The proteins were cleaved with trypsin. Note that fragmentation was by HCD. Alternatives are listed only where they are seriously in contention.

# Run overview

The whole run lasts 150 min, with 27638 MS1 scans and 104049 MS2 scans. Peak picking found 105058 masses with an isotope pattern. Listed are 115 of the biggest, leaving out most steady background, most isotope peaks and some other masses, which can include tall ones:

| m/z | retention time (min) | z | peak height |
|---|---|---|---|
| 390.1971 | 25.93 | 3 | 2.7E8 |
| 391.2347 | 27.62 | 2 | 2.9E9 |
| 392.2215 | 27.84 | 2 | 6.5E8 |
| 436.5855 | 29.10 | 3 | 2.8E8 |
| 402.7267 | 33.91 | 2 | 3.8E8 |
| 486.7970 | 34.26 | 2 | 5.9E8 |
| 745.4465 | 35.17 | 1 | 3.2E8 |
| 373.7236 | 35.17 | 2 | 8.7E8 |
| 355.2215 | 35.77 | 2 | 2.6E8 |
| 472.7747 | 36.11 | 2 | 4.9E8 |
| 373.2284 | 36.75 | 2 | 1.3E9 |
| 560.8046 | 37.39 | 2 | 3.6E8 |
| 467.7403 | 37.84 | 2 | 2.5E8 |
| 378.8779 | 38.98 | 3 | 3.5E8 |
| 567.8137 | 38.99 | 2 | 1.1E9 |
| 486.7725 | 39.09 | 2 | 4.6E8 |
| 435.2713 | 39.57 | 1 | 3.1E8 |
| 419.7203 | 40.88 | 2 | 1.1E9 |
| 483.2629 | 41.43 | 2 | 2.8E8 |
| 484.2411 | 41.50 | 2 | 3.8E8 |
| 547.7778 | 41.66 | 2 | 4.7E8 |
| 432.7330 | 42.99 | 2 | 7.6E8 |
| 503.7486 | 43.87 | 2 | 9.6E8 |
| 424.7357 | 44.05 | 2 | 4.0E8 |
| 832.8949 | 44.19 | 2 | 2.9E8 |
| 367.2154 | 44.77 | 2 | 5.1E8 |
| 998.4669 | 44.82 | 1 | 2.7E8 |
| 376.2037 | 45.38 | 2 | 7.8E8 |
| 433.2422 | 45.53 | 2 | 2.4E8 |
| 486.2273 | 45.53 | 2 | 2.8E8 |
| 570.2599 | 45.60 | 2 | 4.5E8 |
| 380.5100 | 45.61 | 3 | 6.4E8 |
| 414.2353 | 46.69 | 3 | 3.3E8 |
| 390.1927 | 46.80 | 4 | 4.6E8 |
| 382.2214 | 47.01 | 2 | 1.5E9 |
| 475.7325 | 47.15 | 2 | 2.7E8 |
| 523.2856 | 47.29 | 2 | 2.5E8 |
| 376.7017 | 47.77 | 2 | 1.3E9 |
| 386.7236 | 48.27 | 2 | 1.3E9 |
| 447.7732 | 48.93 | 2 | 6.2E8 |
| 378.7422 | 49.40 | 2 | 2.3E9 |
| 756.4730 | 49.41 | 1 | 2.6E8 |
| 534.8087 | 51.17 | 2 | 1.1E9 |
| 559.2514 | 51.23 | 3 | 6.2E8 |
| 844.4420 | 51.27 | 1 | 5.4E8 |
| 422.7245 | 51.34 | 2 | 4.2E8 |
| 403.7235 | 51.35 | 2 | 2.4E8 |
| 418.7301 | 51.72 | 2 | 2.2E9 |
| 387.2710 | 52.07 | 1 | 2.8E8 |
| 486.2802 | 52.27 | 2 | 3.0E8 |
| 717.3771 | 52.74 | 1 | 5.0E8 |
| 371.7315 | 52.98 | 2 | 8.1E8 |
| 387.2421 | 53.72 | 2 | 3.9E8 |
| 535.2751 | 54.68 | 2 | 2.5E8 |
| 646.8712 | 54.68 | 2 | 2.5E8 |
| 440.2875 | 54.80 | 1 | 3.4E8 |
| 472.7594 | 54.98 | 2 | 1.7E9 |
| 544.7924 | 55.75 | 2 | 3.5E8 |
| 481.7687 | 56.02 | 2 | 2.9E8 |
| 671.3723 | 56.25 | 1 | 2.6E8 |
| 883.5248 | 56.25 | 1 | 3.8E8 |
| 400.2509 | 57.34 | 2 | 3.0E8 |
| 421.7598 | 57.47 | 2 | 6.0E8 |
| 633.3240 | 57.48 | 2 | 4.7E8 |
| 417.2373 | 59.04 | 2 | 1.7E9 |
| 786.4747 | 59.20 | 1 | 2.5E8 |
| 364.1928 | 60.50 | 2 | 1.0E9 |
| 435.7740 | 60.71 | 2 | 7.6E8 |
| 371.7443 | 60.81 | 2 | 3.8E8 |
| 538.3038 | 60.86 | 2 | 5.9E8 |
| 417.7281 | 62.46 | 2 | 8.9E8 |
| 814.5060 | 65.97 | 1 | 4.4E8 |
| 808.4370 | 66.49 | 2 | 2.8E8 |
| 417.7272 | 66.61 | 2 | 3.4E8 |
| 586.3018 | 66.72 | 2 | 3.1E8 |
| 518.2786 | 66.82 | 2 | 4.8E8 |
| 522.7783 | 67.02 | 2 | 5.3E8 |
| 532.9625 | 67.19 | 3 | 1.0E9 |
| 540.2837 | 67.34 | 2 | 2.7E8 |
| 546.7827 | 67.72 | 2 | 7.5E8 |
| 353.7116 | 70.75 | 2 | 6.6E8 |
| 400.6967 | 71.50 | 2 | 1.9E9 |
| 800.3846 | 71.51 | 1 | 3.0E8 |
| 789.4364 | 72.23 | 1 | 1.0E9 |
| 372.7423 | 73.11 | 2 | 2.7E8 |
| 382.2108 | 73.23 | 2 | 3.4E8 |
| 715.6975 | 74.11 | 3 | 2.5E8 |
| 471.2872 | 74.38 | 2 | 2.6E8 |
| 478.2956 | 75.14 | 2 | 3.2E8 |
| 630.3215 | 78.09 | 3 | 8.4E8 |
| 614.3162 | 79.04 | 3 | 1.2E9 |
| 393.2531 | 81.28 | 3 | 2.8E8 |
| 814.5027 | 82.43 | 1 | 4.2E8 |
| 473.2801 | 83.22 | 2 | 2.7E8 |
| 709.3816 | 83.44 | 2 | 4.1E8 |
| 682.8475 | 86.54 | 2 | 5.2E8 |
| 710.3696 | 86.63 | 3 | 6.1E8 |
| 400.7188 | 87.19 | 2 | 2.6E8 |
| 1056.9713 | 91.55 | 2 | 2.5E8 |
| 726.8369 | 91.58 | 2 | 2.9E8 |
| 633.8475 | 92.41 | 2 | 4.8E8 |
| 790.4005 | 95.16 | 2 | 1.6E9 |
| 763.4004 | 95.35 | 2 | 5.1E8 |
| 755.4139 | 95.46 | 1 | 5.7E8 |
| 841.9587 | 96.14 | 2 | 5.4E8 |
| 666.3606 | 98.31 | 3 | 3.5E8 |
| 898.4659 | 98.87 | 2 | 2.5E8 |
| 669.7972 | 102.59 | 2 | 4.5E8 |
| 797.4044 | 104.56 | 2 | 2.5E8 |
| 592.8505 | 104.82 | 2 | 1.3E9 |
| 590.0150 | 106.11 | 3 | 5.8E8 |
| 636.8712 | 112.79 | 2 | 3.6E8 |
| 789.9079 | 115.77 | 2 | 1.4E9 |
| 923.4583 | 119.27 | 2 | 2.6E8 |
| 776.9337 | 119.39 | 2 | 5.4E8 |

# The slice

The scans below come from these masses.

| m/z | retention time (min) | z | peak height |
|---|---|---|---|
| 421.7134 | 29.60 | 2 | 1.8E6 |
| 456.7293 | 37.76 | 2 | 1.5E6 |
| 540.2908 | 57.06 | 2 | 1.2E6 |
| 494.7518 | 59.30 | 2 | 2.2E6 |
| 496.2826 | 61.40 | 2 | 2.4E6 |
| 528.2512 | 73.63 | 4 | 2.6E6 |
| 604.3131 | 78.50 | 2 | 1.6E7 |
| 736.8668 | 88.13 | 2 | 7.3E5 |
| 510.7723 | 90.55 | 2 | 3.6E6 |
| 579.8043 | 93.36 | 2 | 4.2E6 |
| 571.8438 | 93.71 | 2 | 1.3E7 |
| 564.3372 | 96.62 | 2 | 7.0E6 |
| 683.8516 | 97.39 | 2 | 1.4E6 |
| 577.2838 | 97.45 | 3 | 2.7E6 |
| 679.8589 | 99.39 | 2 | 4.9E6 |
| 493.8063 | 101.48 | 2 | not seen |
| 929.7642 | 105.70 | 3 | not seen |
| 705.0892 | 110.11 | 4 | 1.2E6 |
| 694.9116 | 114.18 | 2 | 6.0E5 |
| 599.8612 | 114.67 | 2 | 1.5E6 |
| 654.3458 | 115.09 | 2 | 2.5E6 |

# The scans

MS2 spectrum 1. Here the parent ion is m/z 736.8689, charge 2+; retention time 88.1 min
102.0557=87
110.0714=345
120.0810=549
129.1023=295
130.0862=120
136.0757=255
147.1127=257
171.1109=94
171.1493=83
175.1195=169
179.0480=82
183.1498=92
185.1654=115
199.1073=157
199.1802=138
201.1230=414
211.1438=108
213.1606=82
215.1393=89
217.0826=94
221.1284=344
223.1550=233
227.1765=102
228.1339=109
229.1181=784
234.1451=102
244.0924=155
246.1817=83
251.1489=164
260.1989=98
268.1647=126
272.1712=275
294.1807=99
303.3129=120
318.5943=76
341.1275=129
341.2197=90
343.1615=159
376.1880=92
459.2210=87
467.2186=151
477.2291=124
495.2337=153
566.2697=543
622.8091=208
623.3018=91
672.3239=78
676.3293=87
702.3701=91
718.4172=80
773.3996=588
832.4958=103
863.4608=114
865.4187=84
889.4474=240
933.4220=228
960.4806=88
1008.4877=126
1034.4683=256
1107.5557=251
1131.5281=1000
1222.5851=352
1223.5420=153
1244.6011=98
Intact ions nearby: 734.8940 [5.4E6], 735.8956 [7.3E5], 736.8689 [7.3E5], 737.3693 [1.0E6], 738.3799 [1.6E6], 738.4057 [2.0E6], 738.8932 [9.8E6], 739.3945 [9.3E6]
Proposed peptide: VELPTC[+57.0215]PVC[+57.0215]LER (0.99)
Ions assigned: 102.0557 [imm(E)]; 175.1195 [y1]; 201.1230 [a2]; 229.1181 [b2]; 467.2186 [y7++]; 566.2697 [y9++]; 622.8091 [y10++]; 773.3996 [y6]; 933.4220 [y7]; 1034.4683 [y8]; 1131.5281 [y9]; 1244.6011 [y10]

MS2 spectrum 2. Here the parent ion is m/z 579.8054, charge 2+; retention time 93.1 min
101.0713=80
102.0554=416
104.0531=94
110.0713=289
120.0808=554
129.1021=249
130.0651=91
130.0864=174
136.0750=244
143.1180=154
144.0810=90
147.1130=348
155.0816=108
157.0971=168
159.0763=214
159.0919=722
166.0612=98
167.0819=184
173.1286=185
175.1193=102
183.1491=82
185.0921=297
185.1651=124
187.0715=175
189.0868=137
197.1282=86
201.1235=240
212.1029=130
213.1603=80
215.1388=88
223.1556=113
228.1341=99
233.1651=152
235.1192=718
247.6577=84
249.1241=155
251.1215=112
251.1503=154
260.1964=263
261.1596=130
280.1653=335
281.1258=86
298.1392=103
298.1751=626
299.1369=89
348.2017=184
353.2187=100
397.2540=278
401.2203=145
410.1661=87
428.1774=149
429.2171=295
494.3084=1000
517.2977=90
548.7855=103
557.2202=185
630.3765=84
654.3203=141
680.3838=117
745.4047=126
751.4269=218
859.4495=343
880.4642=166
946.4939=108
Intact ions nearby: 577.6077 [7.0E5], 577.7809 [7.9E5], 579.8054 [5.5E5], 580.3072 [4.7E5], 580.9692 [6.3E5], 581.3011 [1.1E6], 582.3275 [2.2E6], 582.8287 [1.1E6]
Proposed peptide: DALNDLEQLK (0.90)
Ions assigned: 101.0713 [imm(Q)]; 102.0554 [imm(E)]; 129.1021 [y1-H2O]; 130.0864 [y1-NH3]; 147.1130 [y1]; 159.0763 [a2]; 187.0715 [b2]; 260.1964 [y2]; 517.2977 [y4]; 630.3765 [y5]; 745.4047 [y6]; 859.4495 [y7]

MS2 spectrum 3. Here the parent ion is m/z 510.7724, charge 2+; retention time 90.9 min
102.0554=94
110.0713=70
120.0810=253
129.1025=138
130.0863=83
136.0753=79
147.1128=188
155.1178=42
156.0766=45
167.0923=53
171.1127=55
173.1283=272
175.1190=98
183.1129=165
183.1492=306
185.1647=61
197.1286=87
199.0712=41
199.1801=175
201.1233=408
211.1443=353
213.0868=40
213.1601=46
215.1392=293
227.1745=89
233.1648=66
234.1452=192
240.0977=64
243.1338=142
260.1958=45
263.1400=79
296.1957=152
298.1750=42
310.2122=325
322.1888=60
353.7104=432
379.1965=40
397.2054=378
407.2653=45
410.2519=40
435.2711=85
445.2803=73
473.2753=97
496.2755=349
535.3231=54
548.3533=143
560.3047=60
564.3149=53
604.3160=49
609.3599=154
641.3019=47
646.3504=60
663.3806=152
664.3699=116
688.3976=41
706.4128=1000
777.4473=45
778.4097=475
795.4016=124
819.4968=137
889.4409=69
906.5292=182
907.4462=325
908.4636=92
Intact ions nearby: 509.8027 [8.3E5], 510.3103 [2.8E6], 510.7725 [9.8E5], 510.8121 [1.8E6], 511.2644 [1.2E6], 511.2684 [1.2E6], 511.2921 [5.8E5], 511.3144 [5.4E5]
Proposed peptide: IEDDLLFR (0.50); or IEDDLIFR (0.50)
Ions assigned, taking the likeliest candidate: 102.0554 [imm(E)]; 120.0810 [imm(F)]; 175.1190 [y1]; 215.1392 [a2]; 243.1338 [b2]; 322.1888 [y2]; 435.2711 [y3]; 548.3533 [y4]; 646.3504 [y5-NH3]; 663.3806 [y5]; 778.4097 [y6]; 889.4409 [y7-H2O]; 907.4462 [y7]

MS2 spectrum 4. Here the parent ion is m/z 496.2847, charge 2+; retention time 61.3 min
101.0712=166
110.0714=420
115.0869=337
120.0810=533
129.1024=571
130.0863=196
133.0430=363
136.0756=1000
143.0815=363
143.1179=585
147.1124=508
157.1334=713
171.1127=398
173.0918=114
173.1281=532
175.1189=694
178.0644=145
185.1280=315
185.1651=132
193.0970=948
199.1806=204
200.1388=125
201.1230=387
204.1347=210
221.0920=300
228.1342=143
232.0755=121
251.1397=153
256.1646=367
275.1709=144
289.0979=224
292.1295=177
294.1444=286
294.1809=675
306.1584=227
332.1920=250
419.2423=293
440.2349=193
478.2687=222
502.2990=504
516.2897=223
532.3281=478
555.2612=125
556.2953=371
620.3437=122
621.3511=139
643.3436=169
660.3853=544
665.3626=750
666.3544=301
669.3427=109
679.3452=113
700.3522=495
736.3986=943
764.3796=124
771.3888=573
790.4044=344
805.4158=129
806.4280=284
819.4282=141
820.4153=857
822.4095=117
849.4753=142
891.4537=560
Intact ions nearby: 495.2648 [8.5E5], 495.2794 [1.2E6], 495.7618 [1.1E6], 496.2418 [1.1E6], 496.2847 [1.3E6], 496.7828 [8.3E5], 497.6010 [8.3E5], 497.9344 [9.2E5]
Proposed peptide: AAIAYGLGAGK (0.99)
Ions assigned: 115.0869 [a2]; 129.1024 [y1-H2O]; 130.0863 [y1-NH3]; 136.0756 [imm(Y)]; 143.0815 [b2]; 147.1124 [y1]; 204.1347 [y2]; 228.1342 [GLG internal]; 256.1646 [b3]; 275.1709 [y3]; 292.1295 [AYG internal]; 332.1920 [y4]; 502.2990 [y6]; 665.3626 [y7]; 736.3986 [y8]; 849.4753 [y9]

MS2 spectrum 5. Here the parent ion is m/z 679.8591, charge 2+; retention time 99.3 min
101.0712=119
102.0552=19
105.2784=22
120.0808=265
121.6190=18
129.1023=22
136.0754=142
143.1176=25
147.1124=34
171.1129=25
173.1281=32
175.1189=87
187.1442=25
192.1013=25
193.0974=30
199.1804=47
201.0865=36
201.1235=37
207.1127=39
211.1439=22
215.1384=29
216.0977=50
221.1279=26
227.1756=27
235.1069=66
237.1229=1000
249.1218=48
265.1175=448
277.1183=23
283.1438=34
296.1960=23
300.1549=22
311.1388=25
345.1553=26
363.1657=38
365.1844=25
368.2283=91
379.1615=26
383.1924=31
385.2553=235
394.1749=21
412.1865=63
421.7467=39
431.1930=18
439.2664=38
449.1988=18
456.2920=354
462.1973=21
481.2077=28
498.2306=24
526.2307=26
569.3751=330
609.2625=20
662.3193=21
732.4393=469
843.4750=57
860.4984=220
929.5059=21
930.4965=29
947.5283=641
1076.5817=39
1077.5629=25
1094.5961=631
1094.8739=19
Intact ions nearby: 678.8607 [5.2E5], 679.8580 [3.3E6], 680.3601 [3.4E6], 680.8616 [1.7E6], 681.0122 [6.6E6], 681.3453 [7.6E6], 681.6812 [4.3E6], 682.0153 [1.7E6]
Proposed peptide: TYFSQYIAPLR (0.99)
Ions assigned: 101.0712 [imm(Q)]; 120.0808 [imm(F)]; 136.0754 [imm(Y)]; 175.1189 [y1]; 207.1127 [FS-CO internal]; 211.1439 [PL internal]; 216.0977 [SQ internal]; 235.1069 [FS internal]; 237.1229 [a2]; 265.1175 [b2]; 283.1438 [YF-CO internal]; 311.1388 [YF internal]; 345.1553 [FSQ-H2O internal]; 363.1657 [FSQ internal]; 368.2283 [y3-NH3]; 379.1615 [SQY internal]; 385.2553 [y3]; 394.1749 [b3-H2O]; 412.1865 [b3]; 439.2664 [y4-NH3]; 456.2920 [y4]; 481.2077 [b4-H2O]; 526.2307 [YFSQ internal]; 569.3751 [y5]; 609.2625 [b5-H2O]; 732.4393 [y6]; 843.4750 [y7-NH3]; 860.4984 [y7]; 930.4965 [y8-NH3]; 947.5283 [y8]; 1076.5817 [y9-H2O]; 1077.5629 [y9-NH3]; 1094.5961 [y9]

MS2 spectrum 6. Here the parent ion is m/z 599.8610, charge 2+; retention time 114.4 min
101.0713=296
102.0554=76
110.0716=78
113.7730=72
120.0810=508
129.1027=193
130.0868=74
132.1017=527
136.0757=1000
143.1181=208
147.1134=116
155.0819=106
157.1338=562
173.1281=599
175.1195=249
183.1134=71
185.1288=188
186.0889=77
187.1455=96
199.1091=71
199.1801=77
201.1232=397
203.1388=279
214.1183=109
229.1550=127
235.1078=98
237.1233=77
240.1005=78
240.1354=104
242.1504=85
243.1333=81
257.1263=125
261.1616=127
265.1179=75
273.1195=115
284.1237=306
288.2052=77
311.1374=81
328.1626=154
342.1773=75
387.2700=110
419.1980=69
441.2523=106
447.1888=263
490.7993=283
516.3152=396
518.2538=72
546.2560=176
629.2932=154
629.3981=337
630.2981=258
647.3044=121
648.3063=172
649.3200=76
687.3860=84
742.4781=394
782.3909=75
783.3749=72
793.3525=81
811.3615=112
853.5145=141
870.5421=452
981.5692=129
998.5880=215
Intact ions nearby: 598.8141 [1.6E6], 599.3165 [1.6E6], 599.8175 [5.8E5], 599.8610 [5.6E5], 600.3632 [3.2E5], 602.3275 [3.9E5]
Proposed peptide: SLQQLIEVLR (0.99)
Ions assigned: 101.0713 [imm(Q)]; 102.0554 [imm(E)]; 173.1281 [a2]; 175.1195 [y1]; 183.1134 [b2-H2O]; 201.1232 [b2]; 288.2052 [y2]; 387.2700 [y3]; 490.7993 [y8-H2O++]; 516.3152 [y4]; 629.3981 [y5]; 742.4781 [y6]; 853.5145 [y7-NH3]; 870.5421 [y7]; 981.5692 [y8-NH3]; 998.5880 [y8]

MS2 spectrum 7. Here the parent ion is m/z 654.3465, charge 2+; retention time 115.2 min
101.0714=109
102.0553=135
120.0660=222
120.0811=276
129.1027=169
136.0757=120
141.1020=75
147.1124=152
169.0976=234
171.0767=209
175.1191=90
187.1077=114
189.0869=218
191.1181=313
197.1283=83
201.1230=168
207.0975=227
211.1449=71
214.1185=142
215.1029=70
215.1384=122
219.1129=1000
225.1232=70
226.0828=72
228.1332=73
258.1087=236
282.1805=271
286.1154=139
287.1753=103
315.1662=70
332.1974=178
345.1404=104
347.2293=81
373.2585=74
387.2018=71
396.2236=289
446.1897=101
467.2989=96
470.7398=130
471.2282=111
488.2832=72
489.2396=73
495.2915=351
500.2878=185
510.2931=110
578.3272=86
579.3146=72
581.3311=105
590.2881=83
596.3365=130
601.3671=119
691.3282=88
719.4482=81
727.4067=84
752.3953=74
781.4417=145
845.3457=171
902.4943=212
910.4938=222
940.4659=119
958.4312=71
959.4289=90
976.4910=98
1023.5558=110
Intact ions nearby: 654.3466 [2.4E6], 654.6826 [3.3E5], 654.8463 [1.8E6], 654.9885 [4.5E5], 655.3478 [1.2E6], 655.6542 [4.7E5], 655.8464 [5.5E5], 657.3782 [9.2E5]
Proposed peptide: FAIPAINVTSSST (0.99)
Ions assigned: 102.0553 [y1-H2O]; 120.0660 [y1]; 120.0811 [imm(F)]; 189.0869 [y2-H2O]; 191.1181 [a2]; 207.0975 [y2]; 219.1129 [b2]; 282.1805 [AIP internal]; 315.1662 [NVT internal]; 332.1974 [b3]; 396.2236 [PAIN internal]; 495.2915 [PAINV internal]; 500.2878 [b5]; 596.3365 [PAINVT internal]; 727.4067 [b7]; 910.4938 [b9-NH3]; 976.4910 [y10]

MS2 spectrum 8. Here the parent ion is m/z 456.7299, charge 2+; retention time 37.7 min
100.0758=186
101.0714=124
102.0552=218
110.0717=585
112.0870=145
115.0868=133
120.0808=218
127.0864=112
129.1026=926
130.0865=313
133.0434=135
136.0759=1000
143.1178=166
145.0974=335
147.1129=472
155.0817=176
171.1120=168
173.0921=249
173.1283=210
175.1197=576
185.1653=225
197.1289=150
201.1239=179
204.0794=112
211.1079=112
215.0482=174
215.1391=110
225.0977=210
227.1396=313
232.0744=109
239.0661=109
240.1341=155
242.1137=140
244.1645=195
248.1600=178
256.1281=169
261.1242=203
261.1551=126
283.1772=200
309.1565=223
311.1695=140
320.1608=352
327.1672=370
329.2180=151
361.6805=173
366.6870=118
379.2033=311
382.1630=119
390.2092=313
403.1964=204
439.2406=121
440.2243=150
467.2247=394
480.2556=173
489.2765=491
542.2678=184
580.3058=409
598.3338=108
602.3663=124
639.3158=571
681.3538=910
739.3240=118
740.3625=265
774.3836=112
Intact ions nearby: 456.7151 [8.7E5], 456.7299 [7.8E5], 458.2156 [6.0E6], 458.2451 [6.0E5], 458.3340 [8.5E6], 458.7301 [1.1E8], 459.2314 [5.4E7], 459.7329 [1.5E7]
Proposed peptide: ATTPYMTK (0.99)
Ions assigned: 129.1026 [y1-H2O]; 130.0865 [y1-NH3]; 136.0759 [imm(Y)]; 145.0974 [a2]; 147.1129 [y1]; 155.0817 [b2-H2O]; 173.0921 [b2]; 248.1600 [y2]; 256.1281 [b3-H2O]; 320.1608 [y5++]; 361.6805 [y6-H2O++]; 379.2033 [y3]; 542.2678 [y4]; 639.3158 [y5]; 740.3625 [y6]

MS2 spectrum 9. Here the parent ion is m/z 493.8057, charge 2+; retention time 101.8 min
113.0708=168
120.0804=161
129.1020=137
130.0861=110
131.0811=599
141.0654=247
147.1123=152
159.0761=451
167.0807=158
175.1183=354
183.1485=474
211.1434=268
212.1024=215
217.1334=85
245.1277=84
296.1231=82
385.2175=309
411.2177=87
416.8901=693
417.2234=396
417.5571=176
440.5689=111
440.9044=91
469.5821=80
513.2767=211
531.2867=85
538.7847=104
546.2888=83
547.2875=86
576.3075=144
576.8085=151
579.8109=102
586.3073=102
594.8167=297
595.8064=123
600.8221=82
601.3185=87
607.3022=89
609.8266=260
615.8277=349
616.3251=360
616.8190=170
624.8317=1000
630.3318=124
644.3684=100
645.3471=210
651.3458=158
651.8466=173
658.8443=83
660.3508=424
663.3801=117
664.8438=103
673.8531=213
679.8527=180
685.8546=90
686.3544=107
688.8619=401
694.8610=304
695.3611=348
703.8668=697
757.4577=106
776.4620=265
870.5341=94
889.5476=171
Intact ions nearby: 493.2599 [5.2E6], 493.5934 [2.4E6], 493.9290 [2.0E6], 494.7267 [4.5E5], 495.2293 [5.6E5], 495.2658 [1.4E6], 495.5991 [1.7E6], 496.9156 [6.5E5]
Proposed peptide: PLINAAFLK (0.70)
Ions assigned: 120.0804 [imm(F)]; 129.1020 [y1-H2O]; 130.0861 [y1-NH3]; 147.1123 [y1]; 183.1485 [a2]; 211.1434 [b2]; 663.3801 [y6]; 776.4620 [y7]; 889.5476 [y8]

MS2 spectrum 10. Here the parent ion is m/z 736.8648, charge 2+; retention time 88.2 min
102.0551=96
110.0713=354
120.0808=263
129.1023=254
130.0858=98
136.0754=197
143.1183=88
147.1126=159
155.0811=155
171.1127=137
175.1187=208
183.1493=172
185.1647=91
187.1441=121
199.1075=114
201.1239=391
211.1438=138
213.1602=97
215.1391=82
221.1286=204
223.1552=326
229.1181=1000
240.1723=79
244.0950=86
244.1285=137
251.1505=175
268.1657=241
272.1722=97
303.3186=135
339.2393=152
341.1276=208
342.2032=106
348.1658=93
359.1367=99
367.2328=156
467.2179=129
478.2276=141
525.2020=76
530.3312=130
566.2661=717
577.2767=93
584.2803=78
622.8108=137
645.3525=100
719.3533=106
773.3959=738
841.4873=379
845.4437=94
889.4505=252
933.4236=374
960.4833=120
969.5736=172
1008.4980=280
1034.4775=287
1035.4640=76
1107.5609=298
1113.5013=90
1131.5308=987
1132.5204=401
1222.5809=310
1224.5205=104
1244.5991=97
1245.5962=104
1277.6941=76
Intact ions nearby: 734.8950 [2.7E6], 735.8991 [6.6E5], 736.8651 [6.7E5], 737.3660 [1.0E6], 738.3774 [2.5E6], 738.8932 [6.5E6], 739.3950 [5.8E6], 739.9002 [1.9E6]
The same precursor as scan 1 and at about the same time. Shared peaks include scan 1's y6, y7, y7++, y8, y9, y9++, y10 and y10++.
Proposed peptide: VELPTC[+57.0215]PVC[+57.0215]LER (0.99)
Ions assigned: 102.0551 [imm(E)]; 175.1187 [y1]; 201.1239 [a2]; 229.1181 [b2]; 341.1276 [PTC[+57.0215]-H2O internal]; 342.2032 [b3]; 359.1367 [PTC[+57.0215] internal]; 467.2179 [y7++]; 566.2661 [y9++]; 577.2767 [y4]; 622.8108 [y10++]; 773.3959 [y6]; 933.4236 [y7]; 1034.4775 [y8]; 1131.5308 [y9]; 1244.5991 [y10]; 1245.5962 [y10 13C]

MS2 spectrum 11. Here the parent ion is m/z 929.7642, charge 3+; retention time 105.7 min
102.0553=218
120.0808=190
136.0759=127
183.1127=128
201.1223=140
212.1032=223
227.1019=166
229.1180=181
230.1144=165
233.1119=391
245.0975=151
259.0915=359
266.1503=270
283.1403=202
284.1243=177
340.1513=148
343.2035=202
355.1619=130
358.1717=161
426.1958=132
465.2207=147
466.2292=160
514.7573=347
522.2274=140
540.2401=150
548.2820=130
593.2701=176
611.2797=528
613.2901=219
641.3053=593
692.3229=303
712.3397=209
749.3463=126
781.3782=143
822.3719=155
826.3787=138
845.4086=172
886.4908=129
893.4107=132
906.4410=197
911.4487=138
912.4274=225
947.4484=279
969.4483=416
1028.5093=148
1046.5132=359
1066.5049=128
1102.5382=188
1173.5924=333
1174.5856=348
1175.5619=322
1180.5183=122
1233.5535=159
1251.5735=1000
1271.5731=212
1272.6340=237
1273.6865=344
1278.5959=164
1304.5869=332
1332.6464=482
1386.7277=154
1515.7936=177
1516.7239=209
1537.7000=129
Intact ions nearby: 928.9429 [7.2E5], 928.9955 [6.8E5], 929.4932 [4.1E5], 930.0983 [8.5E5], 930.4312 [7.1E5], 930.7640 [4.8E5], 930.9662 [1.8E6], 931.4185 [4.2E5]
Proposed peptide: GGAPEGAAPGGFPGGAPPAPEAEGPTVEEVD (0.90)
Ions assigned: 102.0553 [imm(E)]; 120.0808 [imm(F)]; 212.1032 [PGG internal]; 233.1119 [y2]; 266.1503 [APP internal]; 283.1403 [b4]; 284.1243 [PEG internal]; 355.1619 [GAPE internal]; 426.1958 [PEGAA internal]; 466.2292 [PAPEA internal]; 522.2274 [b7-H2O]; 540.2401 [b7]; 593.2701 [b8-H2O]; 611.2797 [b8]; 822.3719 [b11]; 969.4483 [b12]; 1066.5049 [b13]; 1180.5183 [b15]; 1233.5535 [b16-H2O]; 1251.5735 [b16]; 1271.5731 [y12]; 1516.7239 [b19]

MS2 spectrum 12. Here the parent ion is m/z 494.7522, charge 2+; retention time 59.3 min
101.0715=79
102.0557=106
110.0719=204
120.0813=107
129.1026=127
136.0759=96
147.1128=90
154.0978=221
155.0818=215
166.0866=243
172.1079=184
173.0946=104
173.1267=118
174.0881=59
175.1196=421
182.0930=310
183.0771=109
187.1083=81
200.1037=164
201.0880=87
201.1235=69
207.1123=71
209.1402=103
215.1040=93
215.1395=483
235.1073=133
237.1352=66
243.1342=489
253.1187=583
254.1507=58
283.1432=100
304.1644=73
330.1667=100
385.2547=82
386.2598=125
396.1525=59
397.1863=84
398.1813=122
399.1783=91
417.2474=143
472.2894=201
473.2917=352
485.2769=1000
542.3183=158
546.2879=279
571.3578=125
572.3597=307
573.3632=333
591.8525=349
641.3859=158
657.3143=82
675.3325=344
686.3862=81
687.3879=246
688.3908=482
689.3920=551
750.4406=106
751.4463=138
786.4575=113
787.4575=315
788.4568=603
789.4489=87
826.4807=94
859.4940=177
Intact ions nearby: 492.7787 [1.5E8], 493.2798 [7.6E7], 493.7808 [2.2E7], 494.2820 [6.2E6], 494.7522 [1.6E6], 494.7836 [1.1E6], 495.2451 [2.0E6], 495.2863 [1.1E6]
Proposed peptide: no peptide assigned

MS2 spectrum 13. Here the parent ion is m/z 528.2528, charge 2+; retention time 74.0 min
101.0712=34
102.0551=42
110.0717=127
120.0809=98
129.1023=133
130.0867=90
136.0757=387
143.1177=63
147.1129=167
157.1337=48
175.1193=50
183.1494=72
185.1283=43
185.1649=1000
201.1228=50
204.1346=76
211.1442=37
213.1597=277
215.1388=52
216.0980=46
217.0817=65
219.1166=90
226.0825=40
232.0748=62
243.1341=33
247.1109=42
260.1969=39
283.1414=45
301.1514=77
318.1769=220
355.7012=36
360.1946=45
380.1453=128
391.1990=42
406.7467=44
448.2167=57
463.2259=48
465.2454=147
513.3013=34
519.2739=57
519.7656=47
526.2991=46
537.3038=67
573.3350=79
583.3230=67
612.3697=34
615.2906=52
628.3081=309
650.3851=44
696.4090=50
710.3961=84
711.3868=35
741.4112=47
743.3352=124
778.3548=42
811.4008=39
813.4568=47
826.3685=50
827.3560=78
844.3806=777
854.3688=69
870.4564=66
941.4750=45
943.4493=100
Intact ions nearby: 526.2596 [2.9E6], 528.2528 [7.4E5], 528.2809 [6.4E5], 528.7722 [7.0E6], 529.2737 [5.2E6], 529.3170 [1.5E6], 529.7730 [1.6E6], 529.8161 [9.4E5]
Proposed peptide: QVC[+57.0215]VQYMK (0.35)
Ions assigned: 101.0712 [a1]; 129.1023 [y1-H2O]; 130.0867 [y1-NH3]; 136.0757 [imm(Y)]; 147.1129 [y1]; 615.2906 [b5]; 778.3548 [b6]

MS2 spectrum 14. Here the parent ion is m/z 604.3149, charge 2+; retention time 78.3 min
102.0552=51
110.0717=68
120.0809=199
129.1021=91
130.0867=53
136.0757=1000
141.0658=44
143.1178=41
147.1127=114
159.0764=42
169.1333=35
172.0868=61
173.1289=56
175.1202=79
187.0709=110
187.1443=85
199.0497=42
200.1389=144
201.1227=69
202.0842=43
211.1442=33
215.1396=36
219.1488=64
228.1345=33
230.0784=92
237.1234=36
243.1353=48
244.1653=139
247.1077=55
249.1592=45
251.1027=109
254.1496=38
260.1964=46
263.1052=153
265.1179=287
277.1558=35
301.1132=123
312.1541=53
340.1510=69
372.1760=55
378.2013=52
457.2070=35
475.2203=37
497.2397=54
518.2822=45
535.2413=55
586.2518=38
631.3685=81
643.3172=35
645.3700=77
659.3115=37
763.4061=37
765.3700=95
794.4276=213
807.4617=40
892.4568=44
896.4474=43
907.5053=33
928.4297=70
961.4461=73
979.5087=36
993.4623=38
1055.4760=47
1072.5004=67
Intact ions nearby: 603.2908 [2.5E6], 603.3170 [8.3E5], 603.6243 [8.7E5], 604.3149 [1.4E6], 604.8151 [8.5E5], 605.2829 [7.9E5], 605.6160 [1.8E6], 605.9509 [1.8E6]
Proposed peptide: ADNIYIEEIK (0.99)
Ions assigned: 102.0552 [imm(E)]; 129.1021 [y1-H2O]; 130.0867 [y1-NH3]; 136.0757 [imm(Y)]; 147.1127 [y1]; 159.0764 [a2]; 187.0709 [b2]; 260.1964 [y2]; 301.1132 [b3]; 372.1760 [IEE internal]; 518.2822 [y4]; 535.2413 [YIEE internal]; 631.3685 [y5]; 794.4276 [y6]; 907.5053 [y7]

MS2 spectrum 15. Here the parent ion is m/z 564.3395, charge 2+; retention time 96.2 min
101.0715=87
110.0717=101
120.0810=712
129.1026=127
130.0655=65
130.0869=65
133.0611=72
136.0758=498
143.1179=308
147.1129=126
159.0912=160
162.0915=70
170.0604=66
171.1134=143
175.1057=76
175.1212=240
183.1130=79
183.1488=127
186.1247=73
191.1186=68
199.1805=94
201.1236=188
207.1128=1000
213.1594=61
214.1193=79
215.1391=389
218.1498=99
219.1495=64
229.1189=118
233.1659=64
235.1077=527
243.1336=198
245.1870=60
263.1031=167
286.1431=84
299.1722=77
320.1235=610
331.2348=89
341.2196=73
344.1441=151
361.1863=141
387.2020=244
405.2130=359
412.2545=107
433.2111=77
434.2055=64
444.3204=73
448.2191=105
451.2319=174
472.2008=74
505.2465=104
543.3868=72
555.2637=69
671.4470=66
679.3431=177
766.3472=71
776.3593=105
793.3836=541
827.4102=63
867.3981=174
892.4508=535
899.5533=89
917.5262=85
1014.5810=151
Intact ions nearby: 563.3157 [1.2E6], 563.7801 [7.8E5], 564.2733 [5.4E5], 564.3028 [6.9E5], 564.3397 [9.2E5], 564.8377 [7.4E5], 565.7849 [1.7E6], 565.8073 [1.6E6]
Proposed peptide: LDDLQVILAK (0.90)
Ions assigned: 101.0715 [imm(Q)]; 129.1026 [y1-H2O]; 130.0869 [y1-NH3]; 147.1129 [y1]; 201.1236 [a2]; 218.1498 [y2]; 229.1189 [b2]; 331.2348 [y3]; 344.1441 [b3]; 444.3204 [y4]; 543.3868 [y5]; 671.4470 [y6]; 899.5533 [y8]; 1014.5810 [y9]

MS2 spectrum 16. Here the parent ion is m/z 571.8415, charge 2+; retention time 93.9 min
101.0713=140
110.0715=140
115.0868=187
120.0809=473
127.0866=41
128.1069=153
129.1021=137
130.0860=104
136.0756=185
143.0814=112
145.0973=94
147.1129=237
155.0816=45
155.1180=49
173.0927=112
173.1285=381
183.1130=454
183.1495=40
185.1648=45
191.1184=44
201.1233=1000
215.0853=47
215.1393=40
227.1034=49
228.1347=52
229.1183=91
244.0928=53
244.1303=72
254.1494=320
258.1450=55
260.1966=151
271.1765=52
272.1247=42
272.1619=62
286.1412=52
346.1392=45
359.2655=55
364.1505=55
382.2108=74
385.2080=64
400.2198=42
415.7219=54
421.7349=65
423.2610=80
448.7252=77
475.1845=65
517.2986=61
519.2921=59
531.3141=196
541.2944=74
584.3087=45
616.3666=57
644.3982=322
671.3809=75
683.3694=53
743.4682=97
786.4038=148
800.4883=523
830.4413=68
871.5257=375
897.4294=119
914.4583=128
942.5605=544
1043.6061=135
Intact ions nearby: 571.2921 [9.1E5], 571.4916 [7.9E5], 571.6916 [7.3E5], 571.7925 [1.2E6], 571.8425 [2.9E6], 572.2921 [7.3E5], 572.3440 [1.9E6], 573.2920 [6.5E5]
Proposed peptide: VTAAGVLGDVIK (0.99)
Ions assigned: 115.0868 [AA-CO internal]; 129.1021 [y1-H2O]; 130.0860 [y1-NH3]; 143.0814 [AA internal]; 145.0973 [TA-CO internal]; 147.1129 [y1]; 155.0816 [TA-H2O internal]; 173.0927 [TA internal]; 173.1285 [a2]; 183.1130 [b2-H2O]; 201.1233 [b2]; 228.1347 [AGV internal]; 244.1303 [TAA internal]; 254.1494 [b3-H2O]; 260.1966 [y2]; 272.1247 [GDV internal]; 272.1619 [b3]; 286.1412 [LGD internal]; 359.2655 [y3]; 382.2108 [b5-H2O]; 385.2080 [VLGD internal]; 400.2198 [b5]; 531.3141 [y5]; 644.3982 [y6]; 743.4682 [y7]; 800.4883 [y8]; 871.5257 [y9]; 942.5605 [y10]; 1043.6061 [y11]

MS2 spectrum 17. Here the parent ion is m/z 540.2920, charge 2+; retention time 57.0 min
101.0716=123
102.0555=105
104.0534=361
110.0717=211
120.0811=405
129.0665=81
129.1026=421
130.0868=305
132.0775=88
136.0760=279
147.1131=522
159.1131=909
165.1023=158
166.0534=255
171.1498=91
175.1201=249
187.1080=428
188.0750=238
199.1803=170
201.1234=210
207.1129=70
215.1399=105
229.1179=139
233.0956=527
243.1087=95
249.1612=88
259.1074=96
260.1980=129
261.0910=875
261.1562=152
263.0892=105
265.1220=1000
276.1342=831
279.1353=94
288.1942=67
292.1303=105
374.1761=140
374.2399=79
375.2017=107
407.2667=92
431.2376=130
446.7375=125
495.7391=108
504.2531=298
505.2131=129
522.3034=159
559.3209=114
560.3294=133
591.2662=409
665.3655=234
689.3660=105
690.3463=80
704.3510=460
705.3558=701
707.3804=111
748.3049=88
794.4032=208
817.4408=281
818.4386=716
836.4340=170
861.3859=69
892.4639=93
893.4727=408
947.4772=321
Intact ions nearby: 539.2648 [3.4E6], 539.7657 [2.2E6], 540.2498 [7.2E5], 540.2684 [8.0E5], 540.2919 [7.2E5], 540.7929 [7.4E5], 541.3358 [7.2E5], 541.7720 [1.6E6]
Proposed peptide: SVVEYQLNK (0.99)
Ions assigned: 101.0716 [imm(Q)]; 102.0555 [imm(E)]; 129.1026 [y1-H2O]; 130.0868 [y1-NH3]; 136.0760 [imm(Y)]; 147.1131 [y1]; 159.1131 [a2]; 187.1080 [b2]; 261.1562 [y2]; 374.2399 [y3]; 665.3655 [y5]; 794.4032 [y6]; 893.4727 [y7]

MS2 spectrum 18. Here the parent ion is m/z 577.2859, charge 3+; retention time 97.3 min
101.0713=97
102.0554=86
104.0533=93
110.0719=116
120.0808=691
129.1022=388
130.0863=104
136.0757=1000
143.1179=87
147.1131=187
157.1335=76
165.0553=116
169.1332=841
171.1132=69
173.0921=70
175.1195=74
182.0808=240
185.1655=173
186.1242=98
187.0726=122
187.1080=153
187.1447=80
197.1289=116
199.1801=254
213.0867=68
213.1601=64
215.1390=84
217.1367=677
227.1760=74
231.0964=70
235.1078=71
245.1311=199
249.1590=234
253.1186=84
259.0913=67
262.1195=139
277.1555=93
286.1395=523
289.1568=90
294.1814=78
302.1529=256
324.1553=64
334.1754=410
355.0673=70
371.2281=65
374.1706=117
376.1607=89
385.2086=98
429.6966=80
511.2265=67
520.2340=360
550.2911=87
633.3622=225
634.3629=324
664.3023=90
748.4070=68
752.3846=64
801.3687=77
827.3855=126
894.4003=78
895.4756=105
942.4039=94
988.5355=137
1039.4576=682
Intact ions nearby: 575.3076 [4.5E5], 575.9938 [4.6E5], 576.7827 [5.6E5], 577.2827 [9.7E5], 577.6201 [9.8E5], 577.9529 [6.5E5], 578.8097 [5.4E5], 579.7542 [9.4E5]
Proposed peptide: LMGLYLPDGGHLSHGY (0.90)
Ions assigned: 104.0533 [imm(M)]; 110.0719 [imm(H)]; 136.0757 [imm(Y)]; 182.0808 [y1]; 217.1367 [a2]; 245.1311 [b2]; 302.1529 [b3]; 334.1754 [GLY internal]; 376.1607 [y3]; 511.2265 [y10-H2O++]; 520.2340 [y10++]; 827.3855 [y8]; 942.4039 [y9]; 1039.4576 [y10]

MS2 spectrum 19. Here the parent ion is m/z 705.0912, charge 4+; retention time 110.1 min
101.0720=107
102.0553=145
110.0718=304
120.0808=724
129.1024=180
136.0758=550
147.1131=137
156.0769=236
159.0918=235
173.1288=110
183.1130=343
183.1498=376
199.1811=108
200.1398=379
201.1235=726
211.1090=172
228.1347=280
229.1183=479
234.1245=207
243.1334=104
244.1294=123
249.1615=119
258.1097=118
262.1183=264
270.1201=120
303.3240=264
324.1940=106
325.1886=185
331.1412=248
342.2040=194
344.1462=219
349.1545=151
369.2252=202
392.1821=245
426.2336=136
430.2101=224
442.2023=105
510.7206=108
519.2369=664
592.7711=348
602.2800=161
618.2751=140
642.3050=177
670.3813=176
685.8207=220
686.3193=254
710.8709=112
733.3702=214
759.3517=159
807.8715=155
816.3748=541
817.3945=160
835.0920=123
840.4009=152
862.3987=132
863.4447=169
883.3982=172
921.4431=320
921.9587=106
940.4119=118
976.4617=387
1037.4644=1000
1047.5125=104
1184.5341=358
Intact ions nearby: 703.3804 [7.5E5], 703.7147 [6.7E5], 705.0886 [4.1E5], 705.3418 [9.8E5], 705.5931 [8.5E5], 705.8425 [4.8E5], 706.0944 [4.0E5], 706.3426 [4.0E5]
Proposed peptide: EVLYDLENPINFSVFPGHQGGPHNH (0.99)
Ions assigned: 101.0720 [imm(Q)]; 102.0553 [a1]; 110.0718 [imm(H)]; 120.0808 [imm(F)]; 136.0758 [imm(Y)]; 156.0769 [y1]; 200.1398 [IN-CO internal]; 201.1235 [a2]; 211.1090 [b2-H2O]; 228.1347 [IN internal]; 229.1183 [b2]; 234.1245 [NF-CO internal]; 243.1334 [LE internal]; 262.1183 [NF internal]; 270.1201 [y2]; 324.1940 [b3-H2O]; 325.1886 [NPI internal]; 342.2040 [b3]; 392.1821 [LYD internal]; 442.2023 [y8++]; 510.7206 [y10-NH3++]; 519.2369 [y10++]; 592.7711 [y11++]; 602.2800 [b5-H2O]; 618.2751 [y6]; 642.3050 [y12++]; 685.8207 [y13++]; 686.3193 [y13++ 13C]; 733.3702 [b6]; 759.3517 [y14++]; 807.8715 [y15-NH3++]; 816.3748 [y15++]; 883.3982 [y8]; 921.4431 [y17++]; 940.4119 [y9]; 976.4617 [b8]; 1037.4644 [y10]; 1184.5341 [y11]

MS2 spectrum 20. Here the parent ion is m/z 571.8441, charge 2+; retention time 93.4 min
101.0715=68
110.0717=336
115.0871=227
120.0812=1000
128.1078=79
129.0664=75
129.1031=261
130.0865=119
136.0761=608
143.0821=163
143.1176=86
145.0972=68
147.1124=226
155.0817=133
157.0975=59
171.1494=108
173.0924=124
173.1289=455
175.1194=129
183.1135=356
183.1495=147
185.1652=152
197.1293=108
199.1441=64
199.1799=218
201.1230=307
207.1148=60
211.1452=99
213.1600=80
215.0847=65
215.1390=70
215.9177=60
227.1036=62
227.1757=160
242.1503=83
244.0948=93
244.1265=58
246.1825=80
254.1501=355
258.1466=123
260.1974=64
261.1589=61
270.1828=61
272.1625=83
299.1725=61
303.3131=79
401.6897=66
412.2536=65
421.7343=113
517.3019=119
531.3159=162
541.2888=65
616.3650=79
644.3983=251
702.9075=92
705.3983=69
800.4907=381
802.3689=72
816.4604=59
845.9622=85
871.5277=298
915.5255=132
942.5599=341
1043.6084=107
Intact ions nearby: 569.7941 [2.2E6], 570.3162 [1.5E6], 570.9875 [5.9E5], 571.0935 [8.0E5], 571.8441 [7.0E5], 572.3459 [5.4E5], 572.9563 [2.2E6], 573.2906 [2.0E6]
The same precursor as scan 16. Recurring here: scan 16's y1, y2, y5, y6, y8, y9, y10 and y11.
Proposed peptide: VTAAGVLGDVIK (0.99)
Ions assigned: 129.1031 [y1-H2O]; 130.0865 [y1-NH3]; 147.1124 [y1]; 173.1289 [a2]; 183.1135 [b2-H2O]; 201.1230 [b2]; 254.1501 [b3-H2O]; 260.1974 [y2]; 270.1828 [GVL internal]; 272.1625 [b3]; 299.1725 [AAGV internal]; 531.3159 [y5]; 644.3983 [y6]; 800.4907 [y8]; 871.5277 [y9]; 942.5599 [y10]; 1043.6084 [y11]

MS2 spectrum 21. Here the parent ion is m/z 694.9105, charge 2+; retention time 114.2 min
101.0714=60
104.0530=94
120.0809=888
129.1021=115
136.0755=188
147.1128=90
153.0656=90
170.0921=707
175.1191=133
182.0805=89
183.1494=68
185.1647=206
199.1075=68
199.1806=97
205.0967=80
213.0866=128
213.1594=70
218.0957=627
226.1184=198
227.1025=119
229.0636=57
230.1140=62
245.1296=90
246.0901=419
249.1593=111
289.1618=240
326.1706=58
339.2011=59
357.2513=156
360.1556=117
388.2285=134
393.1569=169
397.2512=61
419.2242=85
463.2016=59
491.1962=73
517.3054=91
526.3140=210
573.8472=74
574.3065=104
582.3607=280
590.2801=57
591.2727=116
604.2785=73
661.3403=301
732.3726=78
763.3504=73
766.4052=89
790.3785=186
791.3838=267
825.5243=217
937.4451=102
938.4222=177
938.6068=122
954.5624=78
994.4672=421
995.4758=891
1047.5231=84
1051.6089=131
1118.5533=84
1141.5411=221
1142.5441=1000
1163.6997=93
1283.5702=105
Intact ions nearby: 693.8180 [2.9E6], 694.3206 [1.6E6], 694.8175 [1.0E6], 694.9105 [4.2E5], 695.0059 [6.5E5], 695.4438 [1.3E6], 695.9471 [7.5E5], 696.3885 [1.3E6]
Proposed peptide: [-17.0265]-QLLPETTIIHLK (0.90)
Ions assigned: 101.0714 [imm(Q)]; 129.1021 [y1-H2O]; 147.1128 [y1]; 397.2512 [y3]; 517.3054 [y9-H2O++]; 526.3140 [y9++]; 573.8472 [y10-H2O++]; 766.4052 [b7]; 825.5243 [y7]; 954.5624 [y8]; 1051.6089 [y9]

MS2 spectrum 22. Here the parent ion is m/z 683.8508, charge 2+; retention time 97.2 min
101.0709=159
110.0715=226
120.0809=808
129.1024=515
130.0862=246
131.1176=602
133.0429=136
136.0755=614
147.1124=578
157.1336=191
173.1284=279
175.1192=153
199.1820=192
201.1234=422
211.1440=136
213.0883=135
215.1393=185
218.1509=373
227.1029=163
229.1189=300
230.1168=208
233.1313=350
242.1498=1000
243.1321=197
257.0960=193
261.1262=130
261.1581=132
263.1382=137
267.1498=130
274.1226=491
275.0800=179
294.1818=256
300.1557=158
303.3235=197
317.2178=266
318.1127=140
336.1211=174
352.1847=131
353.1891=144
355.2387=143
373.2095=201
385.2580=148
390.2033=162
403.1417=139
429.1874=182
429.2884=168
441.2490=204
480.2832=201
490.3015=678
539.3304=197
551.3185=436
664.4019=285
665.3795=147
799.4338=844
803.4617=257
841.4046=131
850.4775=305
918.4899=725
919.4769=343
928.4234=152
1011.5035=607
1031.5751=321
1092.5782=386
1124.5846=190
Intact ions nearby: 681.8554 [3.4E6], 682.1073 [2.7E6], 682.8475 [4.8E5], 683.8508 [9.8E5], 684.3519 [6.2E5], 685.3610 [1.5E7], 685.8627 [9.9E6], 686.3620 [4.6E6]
Proposed peptide: IC[+57.0215]NQWLAYVAK with an M+1 precursor (0.90)
Ions assigned: 101.0709 [imm(Q)]; 129.1024 [y1-H2O]; 130.0862 [y1-NH3]; 133.0429 [imm(C(cam))]; 136.0755 [imm(Y)]; 147.1124 [y1]; 201.1234 [y2-NH3]; 218.1509 [y2]; 274.1226 [b2]; 317.2178 [y3]; 403.1417 [C[+57.0215]NQ internal]; 429.1874 [NQW internal]; 480.2832 [y4]; 551.3185 [y5]; 664.4019 [y6]; 850.4775 [y7]; 1092.5782 [y9]

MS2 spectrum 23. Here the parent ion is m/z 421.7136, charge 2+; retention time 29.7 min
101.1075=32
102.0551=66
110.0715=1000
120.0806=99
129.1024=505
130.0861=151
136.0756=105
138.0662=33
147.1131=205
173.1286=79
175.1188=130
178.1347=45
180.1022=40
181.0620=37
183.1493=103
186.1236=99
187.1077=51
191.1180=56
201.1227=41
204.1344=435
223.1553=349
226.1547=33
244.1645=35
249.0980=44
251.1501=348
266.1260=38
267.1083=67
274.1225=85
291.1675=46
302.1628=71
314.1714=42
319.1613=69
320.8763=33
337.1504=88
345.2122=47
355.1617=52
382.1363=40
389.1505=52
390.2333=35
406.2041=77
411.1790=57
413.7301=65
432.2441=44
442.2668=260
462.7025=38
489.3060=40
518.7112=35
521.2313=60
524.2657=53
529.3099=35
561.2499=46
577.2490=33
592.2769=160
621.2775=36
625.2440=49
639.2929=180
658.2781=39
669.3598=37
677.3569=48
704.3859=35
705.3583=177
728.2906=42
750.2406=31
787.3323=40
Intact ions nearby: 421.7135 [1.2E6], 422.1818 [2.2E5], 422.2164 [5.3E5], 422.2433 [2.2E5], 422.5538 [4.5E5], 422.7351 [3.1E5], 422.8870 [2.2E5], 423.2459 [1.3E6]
Proposed peptide: HLC[+57.0215]LDGK (0.99)
Ions assigned: 101.1075 [imm(K)]; 110.0715 [imm(H)]; 129.1024 [y1-H2O]; 130.0861 [y1-NH3]; 147.1131 [y1]; 186.1236 [y2-H2O]; 187.1077 [y2-NH3]; 204.1344 [y2]; 223.1553 [a2]; 251.1501 [b2]; 274.1225 [LC[+57.0215] internal]; 319.1613 [y3]; 389.1505 [C[+57.0215]LD internal]; 411.1790 [b3]; 432.2441 [y4]; 524.2657 [b4]; 592.2769 [y5]; 621.2775 [b5-H2O]; 639.2929 [b5]; 705.3583 [y6]

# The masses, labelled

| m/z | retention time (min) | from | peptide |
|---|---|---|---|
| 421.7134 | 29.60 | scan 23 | HLC[+57.0215]LDGK |
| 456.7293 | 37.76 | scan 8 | ATTPYMTK |
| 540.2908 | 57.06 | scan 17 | SVVEYQLNK |
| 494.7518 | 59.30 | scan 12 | unlabelled |
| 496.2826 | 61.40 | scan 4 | AAIAYGLGAGK |
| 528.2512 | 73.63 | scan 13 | QVC[+57.0215]VQYMK (only a guess) |
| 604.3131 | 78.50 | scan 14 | ADNIYIEEIK |
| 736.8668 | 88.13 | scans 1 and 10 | VELPTC[+57.0215]PVC[+57.0215]LER |
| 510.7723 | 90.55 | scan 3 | IEDDLLFR (I or L uncertain) |
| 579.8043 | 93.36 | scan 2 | DALNDLEQLK |
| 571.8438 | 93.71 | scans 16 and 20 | VTAAGVLGDVIK |
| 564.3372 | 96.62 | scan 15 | LDDLQVILAK |
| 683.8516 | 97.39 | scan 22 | IC[+57.0215]NQWLAYVAK with an M+1 precursor |
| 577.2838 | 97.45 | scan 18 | LMGLYLPDGGHLSHGY |
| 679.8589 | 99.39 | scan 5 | TYFSQYIAPLR |
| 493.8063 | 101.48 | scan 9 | PLINAAFLK (uncertain) |
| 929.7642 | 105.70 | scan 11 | GGAPEGAAPGGFPGGAPPAPEAEGPTVEEVD |
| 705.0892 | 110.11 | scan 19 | EVLYDLENPINFSVFPGHQGGPHNH |
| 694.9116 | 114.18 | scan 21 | [-17.0265]-QLLPETTIIHLK |
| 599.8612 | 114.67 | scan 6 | SLQQLIEVLR |
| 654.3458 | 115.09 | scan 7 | FAIPAINVTSSST |